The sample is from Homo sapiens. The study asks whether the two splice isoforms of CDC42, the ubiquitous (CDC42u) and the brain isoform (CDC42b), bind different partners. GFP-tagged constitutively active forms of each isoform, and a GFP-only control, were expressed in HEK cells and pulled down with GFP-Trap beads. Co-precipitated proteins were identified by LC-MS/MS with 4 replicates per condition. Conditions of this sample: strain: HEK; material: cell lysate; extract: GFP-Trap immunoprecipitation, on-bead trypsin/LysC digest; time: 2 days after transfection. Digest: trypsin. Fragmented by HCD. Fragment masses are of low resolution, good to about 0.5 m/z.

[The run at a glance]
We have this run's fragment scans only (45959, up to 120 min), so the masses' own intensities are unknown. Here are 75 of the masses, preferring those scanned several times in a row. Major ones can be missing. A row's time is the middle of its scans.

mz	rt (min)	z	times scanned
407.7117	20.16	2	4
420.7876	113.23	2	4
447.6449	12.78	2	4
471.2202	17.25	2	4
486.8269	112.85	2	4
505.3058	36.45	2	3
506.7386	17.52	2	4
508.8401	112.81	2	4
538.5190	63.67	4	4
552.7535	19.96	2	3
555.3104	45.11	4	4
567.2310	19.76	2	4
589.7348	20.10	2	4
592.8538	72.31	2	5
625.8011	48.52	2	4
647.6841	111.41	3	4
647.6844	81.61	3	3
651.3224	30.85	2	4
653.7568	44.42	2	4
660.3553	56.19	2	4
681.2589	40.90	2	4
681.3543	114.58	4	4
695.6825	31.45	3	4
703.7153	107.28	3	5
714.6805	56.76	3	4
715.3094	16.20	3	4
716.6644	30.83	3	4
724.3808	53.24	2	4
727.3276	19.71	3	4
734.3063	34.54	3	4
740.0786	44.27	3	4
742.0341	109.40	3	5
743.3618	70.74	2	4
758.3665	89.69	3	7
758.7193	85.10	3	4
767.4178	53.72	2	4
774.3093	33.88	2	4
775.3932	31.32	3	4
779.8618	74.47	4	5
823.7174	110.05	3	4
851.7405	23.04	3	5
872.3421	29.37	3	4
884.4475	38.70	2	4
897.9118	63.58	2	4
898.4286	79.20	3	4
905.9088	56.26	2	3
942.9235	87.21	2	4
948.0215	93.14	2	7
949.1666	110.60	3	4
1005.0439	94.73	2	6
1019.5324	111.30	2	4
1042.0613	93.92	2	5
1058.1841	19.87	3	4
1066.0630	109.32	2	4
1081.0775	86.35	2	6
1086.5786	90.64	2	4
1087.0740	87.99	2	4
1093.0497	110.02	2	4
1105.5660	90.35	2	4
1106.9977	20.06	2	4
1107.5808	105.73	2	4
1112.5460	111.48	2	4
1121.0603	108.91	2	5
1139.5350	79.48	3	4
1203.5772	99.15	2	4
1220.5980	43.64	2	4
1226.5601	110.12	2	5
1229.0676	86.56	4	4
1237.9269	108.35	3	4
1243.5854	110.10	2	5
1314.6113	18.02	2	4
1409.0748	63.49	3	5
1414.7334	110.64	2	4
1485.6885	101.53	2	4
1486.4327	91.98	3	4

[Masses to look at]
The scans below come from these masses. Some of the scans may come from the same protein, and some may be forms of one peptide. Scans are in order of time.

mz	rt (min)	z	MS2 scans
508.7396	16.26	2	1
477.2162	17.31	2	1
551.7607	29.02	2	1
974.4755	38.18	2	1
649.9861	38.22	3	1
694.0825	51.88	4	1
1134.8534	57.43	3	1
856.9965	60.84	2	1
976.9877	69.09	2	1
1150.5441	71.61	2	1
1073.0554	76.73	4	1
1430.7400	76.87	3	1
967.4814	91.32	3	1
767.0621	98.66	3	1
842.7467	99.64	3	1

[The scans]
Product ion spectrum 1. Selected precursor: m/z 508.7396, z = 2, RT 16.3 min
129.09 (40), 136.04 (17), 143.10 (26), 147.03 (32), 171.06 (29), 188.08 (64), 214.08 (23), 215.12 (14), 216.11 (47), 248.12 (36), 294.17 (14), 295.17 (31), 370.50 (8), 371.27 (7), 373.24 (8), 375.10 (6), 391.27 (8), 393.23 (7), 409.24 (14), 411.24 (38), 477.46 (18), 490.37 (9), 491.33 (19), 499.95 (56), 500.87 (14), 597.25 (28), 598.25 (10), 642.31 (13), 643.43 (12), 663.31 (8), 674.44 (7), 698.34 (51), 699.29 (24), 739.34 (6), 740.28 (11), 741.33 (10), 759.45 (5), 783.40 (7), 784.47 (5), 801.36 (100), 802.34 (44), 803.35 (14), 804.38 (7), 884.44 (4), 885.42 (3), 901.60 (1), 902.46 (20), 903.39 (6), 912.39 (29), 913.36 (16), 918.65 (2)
Assignment: NTCTSVYTK
P(correct): 90%
Fragment ions: y1-H2O 129.09 | Y immonium 136.04 | y1 147.03 | a2 188.08 | b2 216.11 | y2 248.12 | y3-H2O 393.23 | y3 411.24 | precursor-H2O^2 499.95 | y5 597.25 | y5 iso1 598.25 | y6 698.34 | y6 iso1 699.29 | y7-H2O 783.40 | y7 801.36 | y7 iso1 802.34 | y8-H2O 884.44 | y8 902.46 | y8 iso1 903.39

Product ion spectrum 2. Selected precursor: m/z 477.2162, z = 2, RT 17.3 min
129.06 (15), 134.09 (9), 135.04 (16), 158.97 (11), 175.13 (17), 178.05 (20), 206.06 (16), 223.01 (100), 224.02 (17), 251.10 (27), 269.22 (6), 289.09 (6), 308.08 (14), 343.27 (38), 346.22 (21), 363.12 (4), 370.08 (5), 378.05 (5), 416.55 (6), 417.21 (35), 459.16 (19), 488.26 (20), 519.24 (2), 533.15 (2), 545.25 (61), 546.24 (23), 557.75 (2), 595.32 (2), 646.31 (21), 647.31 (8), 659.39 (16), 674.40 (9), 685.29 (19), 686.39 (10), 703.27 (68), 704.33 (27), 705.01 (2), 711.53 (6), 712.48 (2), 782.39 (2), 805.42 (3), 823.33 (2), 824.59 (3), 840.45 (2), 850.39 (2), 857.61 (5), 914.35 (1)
Assignment: CFGTGAAGNR
P(correct): 90%
Fragment ions: y1 175.13 | a2 223.01 | b2 251.10 | y2 289.09 | b3 308.08 | y8-H2O^2 343.27 | y3 346.22 | y4 417.21 | y5 488.26 | b6-H2O 519.24 | y6 545.25 | y6 iso1 546.24 | y7 646.31 | y8-H2O 685.29 | y8-H2O iso1 686.39 | y8 703.27 | y8 iso1 704.33 | y9 850.39

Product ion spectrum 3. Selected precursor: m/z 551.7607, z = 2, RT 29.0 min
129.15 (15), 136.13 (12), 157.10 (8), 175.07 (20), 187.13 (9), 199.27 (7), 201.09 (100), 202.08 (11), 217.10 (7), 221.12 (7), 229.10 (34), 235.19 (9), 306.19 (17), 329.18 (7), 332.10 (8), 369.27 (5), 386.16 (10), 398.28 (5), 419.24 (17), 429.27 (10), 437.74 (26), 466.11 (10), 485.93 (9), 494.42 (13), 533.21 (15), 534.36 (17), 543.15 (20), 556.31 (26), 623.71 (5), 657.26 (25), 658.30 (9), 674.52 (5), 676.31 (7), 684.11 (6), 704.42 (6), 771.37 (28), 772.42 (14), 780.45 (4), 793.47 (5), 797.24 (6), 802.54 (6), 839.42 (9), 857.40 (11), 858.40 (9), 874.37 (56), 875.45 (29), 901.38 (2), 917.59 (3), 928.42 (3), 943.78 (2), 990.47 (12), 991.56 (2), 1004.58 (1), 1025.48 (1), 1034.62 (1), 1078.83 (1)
Assignment: DLCNTHLMR
P(correct): 90%
Fragment ions: y1-H2O 157.10 | y1 175.07 | a2 201.09 | b2 229.10 | y2 306.19 | y5^2 329.18 | b3 332.10 | y6^2 386.16 | y3 419.24 | y7^2 437.74 | y8^2 494.42 | y4 556.31 | y5 657.26 | y5 iso1 658.30 | y6 771.37 | y6 iso1 772.42 | b7-NH3 780.45 | b7 797.24 | y7-NH3 857.40 | y7 874.37 | y7 iso1 875.45 | b8 928.42

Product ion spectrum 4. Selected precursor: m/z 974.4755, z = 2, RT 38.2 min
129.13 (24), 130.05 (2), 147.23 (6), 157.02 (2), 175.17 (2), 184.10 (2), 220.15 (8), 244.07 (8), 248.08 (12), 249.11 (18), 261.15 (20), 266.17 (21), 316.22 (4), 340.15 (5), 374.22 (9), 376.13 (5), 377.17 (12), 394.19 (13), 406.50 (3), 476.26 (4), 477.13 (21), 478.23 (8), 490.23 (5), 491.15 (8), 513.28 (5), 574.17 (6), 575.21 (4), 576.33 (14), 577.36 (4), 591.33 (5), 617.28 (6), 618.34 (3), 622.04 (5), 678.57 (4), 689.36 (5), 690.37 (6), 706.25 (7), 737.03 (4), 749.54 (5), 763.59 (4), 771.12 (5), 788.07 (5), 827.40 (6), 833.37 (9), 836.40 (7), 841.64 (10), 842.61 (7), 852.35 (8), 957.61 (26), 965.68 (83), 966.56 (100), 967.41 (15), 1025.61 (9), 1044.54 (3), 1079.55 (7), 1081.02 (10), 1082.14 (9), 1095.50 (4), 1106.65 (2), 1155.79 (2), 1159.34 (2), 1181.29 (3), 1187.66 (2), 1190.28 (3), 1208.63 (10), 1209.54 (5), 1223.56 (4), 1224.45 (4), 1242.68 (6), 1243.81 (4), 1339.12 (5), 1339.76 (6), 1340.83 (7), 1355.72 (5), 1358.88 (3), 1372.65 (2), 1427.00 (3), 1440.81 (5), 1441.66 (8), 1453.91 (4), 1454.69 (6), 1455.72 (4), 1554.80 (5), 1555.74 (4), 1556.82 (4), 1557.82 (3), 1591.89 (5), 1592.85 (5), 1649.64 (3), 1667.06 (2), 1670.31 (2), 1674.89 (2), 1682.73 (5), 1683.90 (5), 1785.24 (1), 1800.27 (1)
Assignment: QHQNTMEDKFIVCLNK
P(correct): 90%
Fragment ions: y1-H2O 129.13 | y1 147.23 | y2-NH3 244.07 | b2-H2O 248.08 | b2-NH3 249.11 | y2 261.15 | b2 266.17 | y3 374.22 | b3-H2O 376.13 | b3-NH3 377.17 | b3 394.19 | y4 477.13 | y4 iso1 478.23 | b4-H2O 490.23 | b4-NH3 491.15 | y5 576.33 | y5 iso1 577.36 | b5-H2O 591.33 | y6 689.36 | y14-H2O^2 or y14-NH3^2 833.37 | y7 836.40 | b7-NH3 852.35 | precursor-H2O^2 965.68 | y9 1079.55 | b9-NH3 1095.50 | y10 1208.63 | y10 iso1 1209.54 | y11 1339.76 | b11-NH3 1355.72 | b11 1372.65 | y12 1440.81 | b12-NH3 1454.69 | b12-NH3 iso1 1455.72 | y13 1554.80 | y13 iso1 1555.74 | y14 1682.73 | y14 iso1 1683.90

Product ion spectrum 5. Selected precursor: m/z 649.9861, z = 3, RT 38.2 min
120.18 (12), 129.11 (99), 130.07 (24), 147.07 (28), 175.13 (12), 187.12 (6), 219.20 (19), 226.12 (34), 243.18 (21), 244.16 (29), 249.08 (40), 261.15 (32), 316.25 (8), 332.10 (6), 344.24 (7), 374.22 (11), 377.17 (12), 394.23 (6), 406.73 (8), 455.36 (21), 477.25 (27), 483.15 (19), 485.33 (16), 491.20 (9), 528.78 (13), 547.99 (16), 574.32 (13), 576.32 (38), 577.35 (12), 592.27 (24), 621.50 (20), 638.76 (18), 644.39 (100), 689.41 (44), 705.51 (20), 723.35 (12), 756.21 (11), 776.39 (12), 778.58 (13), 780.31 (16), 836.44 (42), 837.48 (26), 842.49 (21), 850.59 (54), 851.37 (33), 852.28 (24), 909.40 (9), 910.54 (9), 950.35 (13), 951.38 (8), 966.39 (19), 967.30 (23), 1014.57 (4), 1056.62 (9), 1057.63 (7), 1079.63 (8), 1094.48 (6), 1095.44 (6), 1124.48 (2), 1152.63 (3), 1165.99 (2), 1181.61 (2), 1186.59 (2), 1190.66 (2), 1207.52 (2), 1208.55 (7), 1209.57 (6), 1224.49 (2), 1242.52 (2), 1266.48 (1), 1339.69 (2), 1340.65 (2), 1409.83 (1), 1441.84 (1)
Same neutral mass as scan 4, in a different charge state and at about the same time. Shared peaks include that scan's y3, y4, y5, y6, y7, y9, y10 and y11.
Assignment: QHQNTMEDKFIVCLNK
P(correct): 90%
Fragment ions: F immonium 120.18 | y1-H2O 129.11 | y1 147.07 | y2-H2O 243.18 | y2-NH3 244.16 | b2-NH3 249.08 | y2 261.15 | y3 374.22 | b3-NH3 377.17 | b3 394.23 | y4 477.25 | y8^2 483.15 | b4-NH3 491.20 | y5 576.32 | y5 iso1 577.35 | b5-NH3 592.27 | b10-H2O^2 621.50 | y6 689.41 | b6-NH3 723.35 | y7 836.44 | y7 iso1 837.48 | b8-H2O 966.39 | y9 1079.63 | b9-H2O 1094.48 | b9-NH3 1095.44 | y10 1208.55 | y10 iso1 1209.57 | b10-NH3 1242.52 | y11 1339.69

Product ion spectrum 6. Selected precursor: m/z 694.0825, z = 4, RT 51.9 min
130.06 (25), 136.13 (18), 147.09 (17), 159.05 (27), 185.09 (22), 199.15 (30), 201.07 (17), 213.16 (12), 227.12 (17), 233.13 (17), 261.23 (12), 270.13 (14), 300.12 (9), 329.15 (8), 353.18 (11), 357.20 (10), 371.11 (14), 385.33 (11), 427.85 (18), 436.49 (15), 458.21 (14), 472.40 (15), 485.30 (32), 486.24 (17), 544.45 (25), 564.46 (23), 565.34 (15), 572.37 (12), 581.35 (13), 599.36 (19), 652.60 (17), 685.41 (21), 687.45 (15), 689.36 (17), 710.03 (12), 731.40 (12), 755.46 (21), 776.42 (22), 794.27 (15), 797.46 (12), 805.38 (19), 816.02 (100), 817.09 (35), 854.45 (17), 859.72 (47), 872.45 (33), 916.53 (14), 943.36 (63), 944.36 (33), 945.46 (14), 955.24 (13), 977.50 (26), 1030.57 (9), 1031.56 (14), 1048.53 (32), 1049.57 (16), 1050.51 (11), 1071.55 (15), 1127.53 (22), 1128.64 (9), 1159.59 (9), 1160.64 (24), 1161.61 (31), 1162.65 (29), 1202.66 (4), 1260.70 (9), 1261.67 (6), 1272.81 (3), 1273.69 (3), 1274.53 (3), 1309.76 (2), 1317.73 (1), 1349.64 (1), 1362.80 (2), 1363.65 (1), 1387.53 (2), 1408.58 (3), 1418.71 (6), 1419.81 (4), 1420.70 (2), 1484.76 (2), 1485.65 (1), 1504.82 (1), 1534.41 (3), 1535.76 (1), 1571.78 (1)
Assignment: GHSTCLSEGALSPDGTVLATASHDGYVK
P(correct): 90%
Fragment ions: Y immonium 136.13 | y1 147.09 | b6^2 300.12 | a5 458.21 | b10^2 472.40 | y16^3 544.45 | b12^2 572.37 | y5 581.35 | b6 599.36 | y14^2 710.03 | y7 805.38 | y16^2 816.02 | y17^2 859.72 | b9 872.45 | b10 943.36 | b10 iso1 944.36 | y9 977.50 | y10-H2O 1030.57 | y10-NH3 1031.56 | y10 1048.53 | y10 iso1 1049.57 | y11 1161.61 | y12 1260.70 | y12 iso1 1261.67 | y14 1418.71 | y14 iso1 1419.81

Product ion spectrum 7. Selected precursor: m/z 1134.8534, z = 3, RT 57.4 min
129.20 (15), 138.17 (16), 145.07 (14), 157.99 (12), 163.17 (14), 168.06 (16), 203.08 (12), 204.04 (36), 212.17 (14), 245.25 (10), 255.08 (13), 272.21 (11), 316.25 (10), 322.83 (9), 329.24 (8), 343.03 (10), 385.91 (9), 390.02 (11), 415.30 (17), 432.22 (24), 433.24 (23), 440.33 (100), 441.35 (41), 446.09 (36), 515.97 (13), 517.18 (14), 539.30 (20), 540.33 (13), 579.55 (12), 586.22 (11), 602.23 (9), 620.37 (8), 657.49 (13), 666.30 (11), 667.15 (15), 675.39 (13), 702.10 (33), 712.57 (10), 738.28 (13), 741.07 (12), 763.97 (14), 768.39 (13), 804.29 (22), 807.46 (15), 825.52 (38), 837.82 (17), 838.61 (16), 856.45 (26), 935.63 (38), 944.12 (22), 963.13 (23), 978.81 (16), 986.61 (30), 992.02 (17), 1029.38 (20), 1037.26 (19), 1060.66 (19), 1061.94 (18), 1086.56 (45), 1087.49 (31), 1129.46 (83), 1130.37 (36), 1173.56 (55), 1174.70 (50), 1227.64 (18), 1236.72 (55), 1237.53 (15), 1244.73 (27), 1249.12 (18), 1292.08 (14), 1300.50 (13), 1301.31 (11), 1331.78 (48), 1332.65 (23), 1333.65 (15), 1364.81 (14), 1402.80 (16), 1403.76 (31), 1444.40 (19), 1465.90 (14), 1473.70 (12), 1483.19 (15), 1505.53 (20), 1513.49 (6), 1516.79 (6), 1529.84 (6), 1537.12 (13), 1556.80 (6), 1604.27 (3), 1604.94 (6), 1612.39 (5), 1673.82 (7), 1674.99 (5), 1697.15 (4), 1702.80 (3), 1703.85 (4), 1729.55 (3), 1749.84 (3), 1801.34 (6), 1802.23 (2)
Assignment: DSQDASAEQSDHDDEVASLASASGGFGTKVPAPR
P(correct): 99%
Fragment ions: b2 203.08 | y2-NH3 255.08 | y2 272.21 | y3 343.03 | y4 440.33 | y4 iso1 441.35 | b4 446.09 | b5 517.18 | y5 539.30 | b6-H2O 586.22 | b7 675.39 | y15^2 702.10 | y7 768.39 | b8 804.29 | y8-H2O 807.46 | y8 825.52 | y18^2 837.82 | b18-H2O^2 935.63 | y29^3 963.13 | y30^3 986.61 | b19-H2O^2 992.02 | y10 1029.38 | y11 1086.56 | y11 iso1 1087.49 | y12 1173.56 | y12 iso1 1174.70 | y13 1244.73 | y26^2 1300.50 | y14 1331.78 | y14 iso1 1332.65 | y27^2 1364.81 | y15 1402.80 | y31^2 1537.12 | b15-H2O 1612.39 | y18 1673.82 | y18 iso1 1674.99 | b16 1729.55

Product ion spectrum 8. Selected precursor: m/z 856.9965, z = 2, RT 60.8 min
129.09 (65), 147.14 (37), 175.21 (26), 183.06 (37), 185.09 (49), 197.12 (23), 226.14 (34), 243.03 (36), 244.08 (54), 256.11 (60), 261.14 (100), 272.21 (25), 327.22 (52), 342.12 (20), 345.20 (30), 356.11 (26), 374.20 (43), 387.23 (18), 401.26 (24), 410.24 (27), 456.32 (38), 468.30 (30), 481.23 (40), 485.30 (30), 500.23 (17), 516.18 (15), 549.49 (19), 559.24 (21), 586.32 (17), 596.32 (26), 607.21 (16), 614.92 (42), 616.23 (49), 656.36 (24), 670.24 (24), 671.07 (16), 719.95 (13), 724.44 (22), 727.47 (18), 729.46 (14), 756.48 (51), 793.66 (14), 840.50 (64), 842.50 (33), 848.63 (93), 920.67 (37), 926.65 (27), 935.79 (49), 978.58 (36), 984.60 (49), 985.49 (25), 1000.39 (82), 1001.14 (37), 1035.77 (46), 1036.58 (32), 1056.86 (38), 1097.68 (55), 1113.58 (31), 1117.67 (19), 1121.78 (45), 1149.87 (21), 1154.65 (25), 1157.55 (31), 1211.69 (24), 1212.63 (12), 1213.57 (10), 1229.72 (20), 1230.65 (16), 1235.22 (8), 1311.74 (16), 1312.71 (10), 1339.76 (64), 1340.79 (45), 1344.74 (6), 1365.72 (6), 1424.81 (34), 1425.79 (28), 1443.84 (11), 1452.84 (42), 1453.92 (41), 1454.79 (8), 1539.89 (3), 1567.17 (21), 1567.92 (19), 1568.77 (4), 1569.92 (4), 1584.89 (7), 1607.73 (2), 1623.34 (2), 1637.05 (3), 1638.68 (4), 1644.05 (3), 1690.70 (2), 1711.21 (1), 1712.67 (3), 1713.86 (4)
Assignment: IRVVQMLGSLGGQINK
P(correct): 99%
Fragment ions: y1-H2O 129.09 | y1 147.14 | y2 261.14 | y3 374.20 | b4 468.30 | y4-NH3 485.30 | b10^2 549.49 | y5 559.24 | b5 596.32 | y6 616.23 | b6 727.47 | y7 729.46 | b7 840.50 | b9 984.60 | b9 iso1 985.49 | b10 1097.68 | y11 1117.67 | b11 1154.65 | b12 1211.69 | b12 iso1 1212.63 | a13 1311.74 | b13 1339.76 | b13 iso1 1340.79 | y13 1344.74 | y14 1443.84 | b14 1452.84 | b14 iso1 1453.92

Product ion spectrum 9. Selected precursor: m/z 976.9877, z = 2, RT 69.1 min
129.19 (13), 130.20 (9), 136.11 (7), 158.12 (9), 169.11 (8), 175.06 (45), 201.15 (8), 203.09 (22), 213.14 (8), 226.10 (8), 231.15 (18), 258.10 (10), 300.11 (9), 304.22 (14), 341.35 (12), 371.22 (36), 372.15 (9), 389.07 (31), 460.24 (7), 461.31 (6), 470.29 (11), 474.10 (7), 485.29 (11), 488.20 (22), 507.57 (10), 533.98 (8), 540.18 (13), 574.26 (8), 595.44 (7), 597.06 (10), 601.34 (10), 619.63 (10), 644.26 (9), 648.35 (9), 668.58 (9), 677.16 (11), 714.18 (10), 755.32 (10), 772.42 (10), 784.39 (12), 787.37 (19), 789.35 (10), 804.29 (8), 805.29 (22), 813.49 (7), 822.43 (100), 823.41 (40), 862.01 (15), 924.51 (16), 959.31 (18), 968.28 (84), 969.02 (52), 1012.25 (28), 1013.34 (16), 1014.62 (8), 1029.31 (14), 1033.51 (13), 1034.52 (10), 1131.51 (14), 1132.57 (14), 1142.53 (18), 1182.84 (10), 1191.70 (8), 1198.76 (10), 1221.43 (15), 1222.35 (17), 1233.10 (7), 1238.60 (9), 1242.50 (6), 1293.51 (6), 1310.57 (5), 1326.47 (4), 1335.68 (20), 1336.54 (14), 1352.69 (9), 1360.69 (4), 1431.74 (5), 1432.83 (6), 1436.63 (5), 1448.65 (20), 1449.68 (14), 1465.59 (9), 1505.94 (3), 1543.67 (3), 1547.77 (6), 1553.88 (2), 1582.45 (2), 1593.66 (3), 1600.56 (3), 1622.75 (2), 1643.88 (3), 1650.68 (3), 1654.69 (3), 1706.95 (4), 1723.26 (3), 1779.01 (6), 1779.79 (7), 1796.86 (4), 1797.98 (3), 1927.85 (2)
Assignment: MVSAVLNGMLDQSFRER
P(correct): 99%
Fragment ions: y1-NH3 158.12 | y1 175.06 | a2 203.09 | b2-H2O 213.14 | b2 231.15 | b3-H2O 300.11 | y2 304.22 | b4-H2O 371.22 | b4-H2O iso1 372.15 | b4 389.07 | b5-H2O 470.29 | b5 488.20 | b6 601.34 | y11^2 or y5-NH3 677.16 | b8-NH3 755.32 | b8 772.42 | y6-H2O 804.29 | y6-NH3 805.29 | y6 822.43 | y6 iso1 823.41 | y15^2 862.01 | precursor-H2O^2 968.28 | y8-NH3 1033.51 | y8-NH3 iso1 1034.52 | b11 1131.51 | y10-NH3 1221.43 | y10 1238.60 | b12-NH3 1242.50 | y11 1352.69 | y12-NH3 1448.65 | y12-NH3 iso1 1449.68 | y12 1465.59 | y13-NH3 1547.77 | b16 1779.01

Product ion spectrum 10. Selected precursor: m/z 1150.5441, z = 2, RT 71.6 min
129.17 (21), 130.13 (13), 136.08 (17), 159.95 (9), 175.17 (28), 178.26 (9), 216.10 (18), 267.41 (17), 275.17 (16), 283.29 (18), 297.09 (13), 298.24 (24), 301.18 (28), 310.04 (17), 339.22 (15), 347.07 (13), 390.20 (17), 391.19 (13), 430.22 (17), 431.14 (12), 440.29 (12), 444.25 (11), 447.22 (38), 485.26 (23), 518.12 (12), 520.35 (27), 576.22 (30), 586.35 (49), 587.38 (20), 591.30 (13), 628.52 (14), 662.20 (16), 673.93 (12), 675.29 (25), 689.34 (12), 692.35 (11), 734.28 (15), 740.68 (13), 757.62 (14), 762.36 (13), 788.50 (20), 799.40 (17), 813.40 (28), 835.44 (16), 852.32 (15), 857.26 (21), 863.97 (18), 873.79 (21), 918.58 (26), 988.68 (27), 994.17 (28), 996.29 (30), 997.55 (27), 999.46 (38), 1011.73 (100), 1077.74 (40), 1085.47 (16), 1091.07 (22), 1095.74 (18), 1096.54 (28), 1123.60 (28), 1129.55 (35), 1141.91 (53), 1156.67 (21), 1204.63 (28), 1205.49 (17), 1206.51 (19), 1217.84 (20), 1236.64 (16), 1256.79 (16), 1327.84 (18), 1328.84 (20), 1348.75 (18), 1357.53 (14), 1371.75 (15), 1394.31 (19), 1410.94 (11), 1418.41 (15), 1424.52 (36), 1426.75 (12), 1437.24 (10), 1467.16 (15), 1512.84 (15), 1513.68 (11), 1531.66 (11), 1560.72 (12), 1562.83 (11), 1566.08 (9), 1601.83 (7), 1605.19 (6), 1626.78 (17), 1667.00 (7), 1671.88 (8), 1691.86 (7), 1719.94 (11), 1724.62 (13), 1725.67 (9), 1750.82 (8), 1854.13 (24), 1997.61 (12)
Assignment: YDVGGGERFDSLTDLVEHYK
P(correct): 90%
Fragment ions: y1-H2O 129.17 | y2 310.04 | y3-NH3 430.22 | y3 447.22 | y4 576.22 | y5 675.29 | y6 788.50 | y18^2 1011.73 | b19^2 1077.74 | b10 1096.54 | precursor-H2O^2 1141.91 | y10 1204.63 | y10 iso1 1205.49 | b14 1512.84 | b14 iso1 1513.68 | b16 1724.62 | b16 iso1 1725.67

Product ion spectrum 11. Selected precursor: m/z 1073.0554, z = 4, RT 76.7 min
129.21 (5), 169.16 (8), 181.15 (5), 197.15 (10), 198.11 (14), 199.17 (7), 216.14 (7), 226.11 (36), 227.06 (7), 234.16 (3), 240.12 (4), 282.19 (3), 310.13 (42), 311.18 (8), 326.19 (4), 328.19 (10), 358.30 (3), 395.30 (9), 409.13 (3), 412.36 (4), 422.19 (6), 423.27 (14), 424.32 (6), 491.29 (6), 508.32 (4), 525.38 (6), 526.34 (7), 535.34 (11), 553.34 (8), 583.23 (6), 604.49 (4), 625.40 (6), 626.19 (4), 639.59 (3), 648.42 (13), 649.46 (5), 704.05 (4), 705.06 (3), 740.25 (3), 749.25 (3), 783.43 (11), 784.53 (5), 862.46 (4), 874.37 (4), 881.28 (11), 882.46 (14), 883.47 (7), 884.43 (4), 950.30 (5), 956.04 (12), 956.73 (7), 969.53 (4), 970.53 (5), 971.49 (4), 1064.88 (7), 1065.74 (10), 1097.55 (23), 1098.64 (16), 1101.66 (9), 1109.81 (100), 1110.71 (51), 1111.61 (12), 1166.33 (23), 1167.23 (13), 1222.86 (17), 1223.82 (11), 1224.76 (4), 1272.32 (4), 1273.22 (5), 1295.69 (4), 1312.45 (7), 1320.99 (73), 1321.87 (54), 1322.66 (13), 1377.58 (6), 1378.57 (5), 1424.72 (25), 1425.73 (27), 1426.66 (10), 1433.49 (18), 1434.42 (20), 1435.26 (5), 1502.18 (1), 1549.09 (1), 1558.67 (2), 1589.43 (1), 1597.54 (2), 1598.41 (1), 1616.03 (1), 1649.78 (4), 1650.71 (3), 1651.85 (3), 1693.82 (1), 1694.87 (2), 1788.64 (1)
Assignment: KEPEVTVVSQPTEPQPVLIPSININSDSGENKEEIGSLSK
P(correct): 99%
Fragment ions: y2-H2O 216.14 | y2 234.16 | b2-H2O 240.12 | y5 491.29 | b5 583.23 | y6 604.49 | b12^2 648.42 | b7 783.43 | b7 iso1 784.53 | y8 862.46 | y25^3 881.28 | b8 882.46 | b8 iso1 883.47 | y27^3 956.04 | b9 969.53 | b10 1097.55 | b10 iso1 1098.64 | y21^2 1109.81 | y22^2 1166.33 | y23^2 1222.86 | y24^2 1272.32 | b12 1295.69 | y25^2 1320.99 | y13 1377.58 | y13 iso1 1378.57 | b13 1424.72 | b13 iso1 1425.73 | y27^2 1433.49 | b15 1649.78 | b15 iso1 1650.71 | y31-H2O^2 1651.85 | y16 1693.82

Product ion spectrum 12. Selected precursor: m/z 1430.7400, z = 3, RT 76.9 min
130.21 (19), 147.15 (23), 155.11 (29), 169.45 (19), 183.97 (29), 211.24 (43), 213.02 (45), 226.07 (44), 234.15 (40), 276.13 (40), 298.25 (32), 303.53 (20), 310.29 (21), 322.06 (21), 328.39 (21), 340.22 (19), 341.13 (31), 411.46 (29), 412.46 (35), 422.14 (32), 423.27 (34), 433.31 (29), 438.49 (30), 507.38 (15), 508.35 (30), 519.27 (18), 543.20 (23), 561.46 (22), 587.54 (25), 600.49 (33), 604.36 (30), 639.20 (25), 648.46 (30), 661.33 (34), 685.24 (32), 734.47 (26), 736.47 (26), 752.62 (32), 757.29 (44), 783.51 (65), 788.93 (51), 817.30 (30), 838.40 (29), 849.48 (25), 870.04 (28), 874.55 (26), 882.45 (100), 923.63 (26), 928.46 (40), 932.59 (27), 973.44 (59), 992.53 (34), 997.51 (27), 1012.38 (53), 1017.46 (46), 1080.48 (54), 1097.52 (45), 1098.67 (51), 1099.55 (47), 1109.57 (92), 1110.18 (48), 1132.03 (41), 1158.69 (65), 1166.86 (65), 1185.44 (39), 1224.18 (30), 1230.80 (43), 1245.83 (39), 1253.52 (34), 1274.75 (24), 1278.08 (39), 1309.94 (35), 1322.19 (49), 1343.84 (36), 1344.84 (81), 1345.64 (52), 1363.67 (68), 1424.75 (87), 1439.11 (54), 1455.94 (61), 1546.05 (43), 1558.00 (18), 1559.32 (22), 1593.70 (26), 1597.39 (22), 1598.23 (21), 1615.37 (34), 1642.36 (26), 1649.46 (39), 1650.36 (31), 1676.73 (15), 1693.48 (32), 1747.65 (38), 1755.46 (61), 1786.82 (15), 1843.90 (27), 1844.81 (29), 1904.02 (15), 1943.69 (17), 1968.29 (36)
Assignment: KEPEVTVVSQPTEPQPVLIPSININSDSGENKEEIGSLSK selected as M+1
P(correct): 65%
Runners-up: KEPEVTVVSQPTEPQ[Deamidated]PVLIPSININSDSGENKEEIGSLSK, 10%
Fragment ions, assuming the first: y1 147.15 | y2 234.15 | y6 604.36 | b12^2 648.46 | b7 783.51 | b8 882.45 | b17^2 or y26^3 923.63 | b10 1097.52 | y21^2 1109.57 | b22^2 1185.44 | y38^3 1344.84 | b30^2 1593.70 | y16-NH3 1676.73 | b34^2 1843.90 | y37^2 1968.29

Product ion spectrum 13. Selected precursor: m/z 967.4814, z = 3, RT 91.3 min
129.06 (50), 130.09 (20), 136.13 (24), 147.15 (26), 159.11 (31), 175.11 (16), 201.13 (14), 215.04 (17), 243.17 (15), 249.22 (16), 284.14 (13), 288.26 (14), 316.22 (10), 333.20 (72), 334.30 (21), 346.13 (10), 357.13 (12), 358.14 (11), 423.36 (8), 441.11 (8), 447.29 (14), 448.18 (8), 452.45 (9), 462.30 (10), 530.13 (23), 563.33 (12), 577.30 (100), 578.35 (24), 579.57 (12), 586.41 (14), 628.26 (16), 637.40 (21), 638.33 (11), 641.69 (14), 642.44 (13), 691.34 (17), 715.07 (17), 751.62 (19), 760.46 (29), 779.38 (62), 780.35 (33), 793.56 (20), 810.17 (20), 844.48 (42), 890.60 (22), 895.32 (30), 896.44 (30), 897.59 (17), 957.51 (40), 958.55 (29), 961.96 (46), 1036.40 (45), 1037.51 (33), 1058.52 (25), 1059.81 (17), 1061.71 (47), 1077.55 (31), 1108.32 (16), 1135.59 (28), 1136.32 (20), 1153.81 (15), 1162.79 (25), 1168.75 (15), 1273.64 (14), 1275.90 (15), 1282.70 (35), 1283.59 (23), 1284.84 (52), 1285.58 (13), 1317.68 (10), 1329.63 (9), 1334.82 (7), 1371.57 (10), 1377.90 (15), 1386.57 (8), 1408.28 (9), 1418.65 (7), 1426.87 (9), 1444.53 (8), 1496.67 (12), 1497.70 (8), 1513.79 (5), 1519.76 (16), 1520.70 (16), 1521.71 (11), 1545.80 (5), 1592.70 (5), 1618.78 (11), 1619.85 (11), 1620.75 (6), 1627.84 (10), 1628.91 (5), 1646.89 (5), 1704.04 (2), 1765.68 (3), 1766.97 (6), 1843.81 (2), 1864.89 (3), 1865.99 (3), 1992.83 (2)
Assignment: AFRSDPGLLTNTMDVFVKEPSFDWK
P(correct): 99%
Fragment ions: y1-H2O 129.06 | y1 147.15 | W immonium 159.11 | b2-H2O 201.13 | y2-NH3 316.22 | y2 333.20 | y3 448.18 | b4 462.30 | b10^2 530.13 | b5 577.30 | b5 iso1 578.35 | b12^2 637.40 | y11^2 691.34 | b14^2 760.46 | y6 779.38 | y6 iso1 780.35 | b15^2 810.17 | b8 844.48 | b9 957.51 | b9 iso1 958.55 | y8 1036.40 | y8 iso1 1037.51 | b10 1058.52 | b19^2 1061.71 | y9 1135.59 | b21^2 or y20-H2O^2 1153.81 | y20^2 1162.79 | b12 1273.64 | y10 1282.70 | y10 iso1 1283.59 | b23^2 1284.84 | b24^2 1377.90 | y12 1496.67 | y12 iso1 1497.70 | b14 1519.76 | b14 iso1 1520.70 | b15 1618.78 | b15 iso1 1619.85 | y13 1627.84 | y13 iso1 1628.91 | b16 1765.68 | b17 1864.89 | b17 iso1 1865.99

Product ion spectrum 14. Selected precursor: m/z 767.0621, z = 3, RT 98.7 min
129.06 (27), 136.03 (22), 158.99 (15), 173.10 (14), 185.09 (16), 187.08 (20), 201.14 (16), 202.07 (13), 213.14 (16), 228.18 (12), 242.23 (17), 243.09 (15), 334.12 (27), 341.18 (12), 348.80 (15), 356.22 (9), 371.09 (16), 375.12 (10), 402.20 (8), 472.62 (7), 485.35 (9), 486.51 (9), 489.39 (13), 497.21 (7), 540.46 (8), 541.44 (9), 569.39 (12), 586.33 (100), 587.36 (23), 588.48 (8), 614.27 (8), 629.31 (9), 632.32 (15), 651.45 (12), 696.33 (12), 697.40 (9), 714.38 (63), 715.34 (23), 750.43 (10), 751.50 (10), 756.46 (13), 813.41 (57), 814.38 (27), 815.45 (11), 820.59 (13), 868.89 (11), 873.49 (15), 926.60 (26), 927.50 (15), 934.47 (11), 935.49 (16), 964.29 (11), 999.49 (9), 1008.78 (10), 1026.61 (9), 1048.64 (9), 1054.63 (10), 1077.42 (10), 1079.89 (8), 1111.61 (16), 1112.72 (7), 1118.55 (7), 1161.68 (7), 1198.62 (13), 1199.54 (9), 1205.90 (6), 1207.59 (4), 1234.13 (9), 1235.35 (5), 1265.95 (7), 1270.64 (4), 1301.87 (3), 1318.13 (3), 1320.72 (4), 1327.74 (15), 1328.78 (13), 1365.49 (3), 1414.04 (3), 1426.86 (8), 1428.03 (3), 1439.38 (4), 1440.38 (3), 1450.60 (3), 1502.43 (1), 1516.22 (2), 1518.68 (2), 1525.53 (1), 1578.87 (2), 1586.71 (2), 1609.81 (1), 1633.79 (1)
Assignment: no confident match

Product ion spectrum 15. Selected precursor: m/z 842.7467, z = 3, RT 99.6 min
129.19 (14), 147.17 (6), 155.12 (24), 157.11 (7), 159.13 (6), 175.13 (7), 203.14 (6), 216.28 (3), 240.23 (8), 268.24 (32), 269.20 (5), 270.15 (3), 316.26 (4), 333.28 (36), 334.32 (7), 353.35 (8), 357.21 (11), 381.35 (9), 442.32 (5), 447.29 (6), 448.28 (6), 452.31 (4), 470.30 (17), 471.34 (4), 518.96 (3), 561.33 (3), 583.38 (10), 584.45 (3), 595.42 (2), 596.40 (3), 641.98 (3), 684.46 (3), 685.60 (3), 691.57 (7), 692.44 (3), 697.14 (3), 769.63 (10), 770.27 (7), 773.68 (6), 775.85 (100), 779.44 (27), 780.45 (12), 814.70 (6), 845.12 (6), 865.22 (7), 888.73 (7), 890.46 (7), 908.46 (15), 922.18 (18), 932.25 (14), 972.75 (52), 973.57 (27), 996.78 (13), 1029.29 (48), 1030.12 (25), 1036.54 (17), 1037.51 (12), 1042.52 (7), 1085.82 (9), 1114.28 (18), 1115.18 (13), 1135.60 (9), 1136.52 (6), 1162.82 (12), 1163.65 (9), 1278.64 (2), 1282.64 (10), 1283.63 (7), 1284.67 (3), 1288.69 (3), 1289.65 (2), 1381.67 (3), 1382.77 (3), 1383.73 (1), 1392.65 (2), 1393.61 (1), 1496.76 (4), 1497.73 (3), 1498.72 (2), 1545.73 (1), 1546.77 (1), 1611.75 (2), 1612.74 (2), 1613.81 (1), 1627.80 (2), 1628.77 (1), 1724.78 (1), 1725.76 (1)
Against scan 13, this peptide measures about 374.20 Da lighter. Recurring here: that scan's y6, y8, y9, y10, y11^2, y12, y13 and y20^2. Moved by the same mass: that scan's b5 to 203.14 (b2 here), b8 to 470.30 (b5 here), b9 to 583.38 (b6 here), b10 to 684.46 (b7 here).
Assignment: SDPGLLTNTMDVFVKEPSFDWK
P(correct): 99%
Fragment ions: y1-H2O 129.19 | y1 147.17 | W immonium 159.13 | a2 175.13 | b2 203.14 | y2-NH3 316.26 | y2 333.28 | b4 357.21 | a5 442.32 | y3 448.28 | b5-H2O 452.31 | b5 470.30 | b5 iso1 471.34 | y8^2 518.96 | b6 583.38 | b6 iso1 584.45 | y4 595.42 | y10^2 641.98 | b7 684.46 | y11^2 691.57 | y20^3 775.85 | y6 779.44 | y13^2 814.70 | y14^2 865.22 | y7-H2O 890.46 | y7 908.46 | y15^2 922.18 | y16^2 972.75 | y17^2 1029.29 | y8 1036.54 | y8 iso1 1037.51 | y18^2 1085.82 | y19^2 1114.28 | y9 1135.60 | y9 iso1 1136.52 | y20^2 1162.82 | y10 1282.64 | y10 iso1 1283.63 | y11 1381.67 | y11 iso1 1382.77 | y12 1496.76 | y12 iso1 1497.73 | y13 1627.80 | y13 iso1 1628.77

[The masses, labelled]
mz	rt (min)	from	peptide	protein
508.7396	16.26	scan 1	NTCTSVYTK	PRKDC
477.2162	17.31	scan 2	CFGTGAAGNR	PRKDC
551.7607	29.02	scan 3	DLCNTHLMR	PRKDC
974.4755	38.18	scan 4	QHQNTMEDKFIVCLNK	PRKDC
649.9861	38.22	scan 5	QHQNTMEDKFIVCLNK	PRKDC
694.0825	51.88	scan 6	GHSTCLSEGALSPDGTVLATASHDGYVK	EDC4
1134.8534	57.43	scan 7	DSQDASAEQSDHDDEVASLASASGGFGTKVPAPR	EDC4
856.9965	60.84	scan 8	IRVVQMLGSLGGQINK	PRKDC
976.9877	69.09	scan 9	MVSAVLNGMLDQSFRER	PRKDC
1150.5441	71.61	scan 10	YDVGGGERFDSLTDLVEHYK	PTPN11
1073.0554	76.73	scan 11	KEPEVTVVSQPTEPQPVLIPSININSDSGENKEEIGSLSK	SLK
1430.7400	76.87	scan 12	KEPEVTVVSQPTEPQPVLIPSININSDSGENKEEIGSLSK selected as M+1 (uncertain)	SLK, if the peptide is right
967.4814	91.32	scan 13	AFRSDPGLLTNTMDVFVKEPSFDWK	PRKDC
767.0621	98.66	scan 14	unassigned	-
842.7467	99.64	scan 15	SDPGLLTNTMDVFVKEPSFDWK	PRKDC

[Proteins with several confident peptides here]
- Scans 1, 2, 3, 4, 5, 8, 9, 13 and 15: 8 peptides of DNA-dependent protein kinase catalytic subunit (PRKDC, P78527). These scans cover residues 109-117, 853-868, 1312-1321, 1362-1370, 1592-1608, 2351-2366 and 3990-4014 of its 4128 residues.
- Scans 6 and 7: 2 peptides of Enhancer of mRNA-decapping protein 4 (EDC4, Q6P2E9). These scans cover residues 295-322 and 870-903 of its 1401 residues.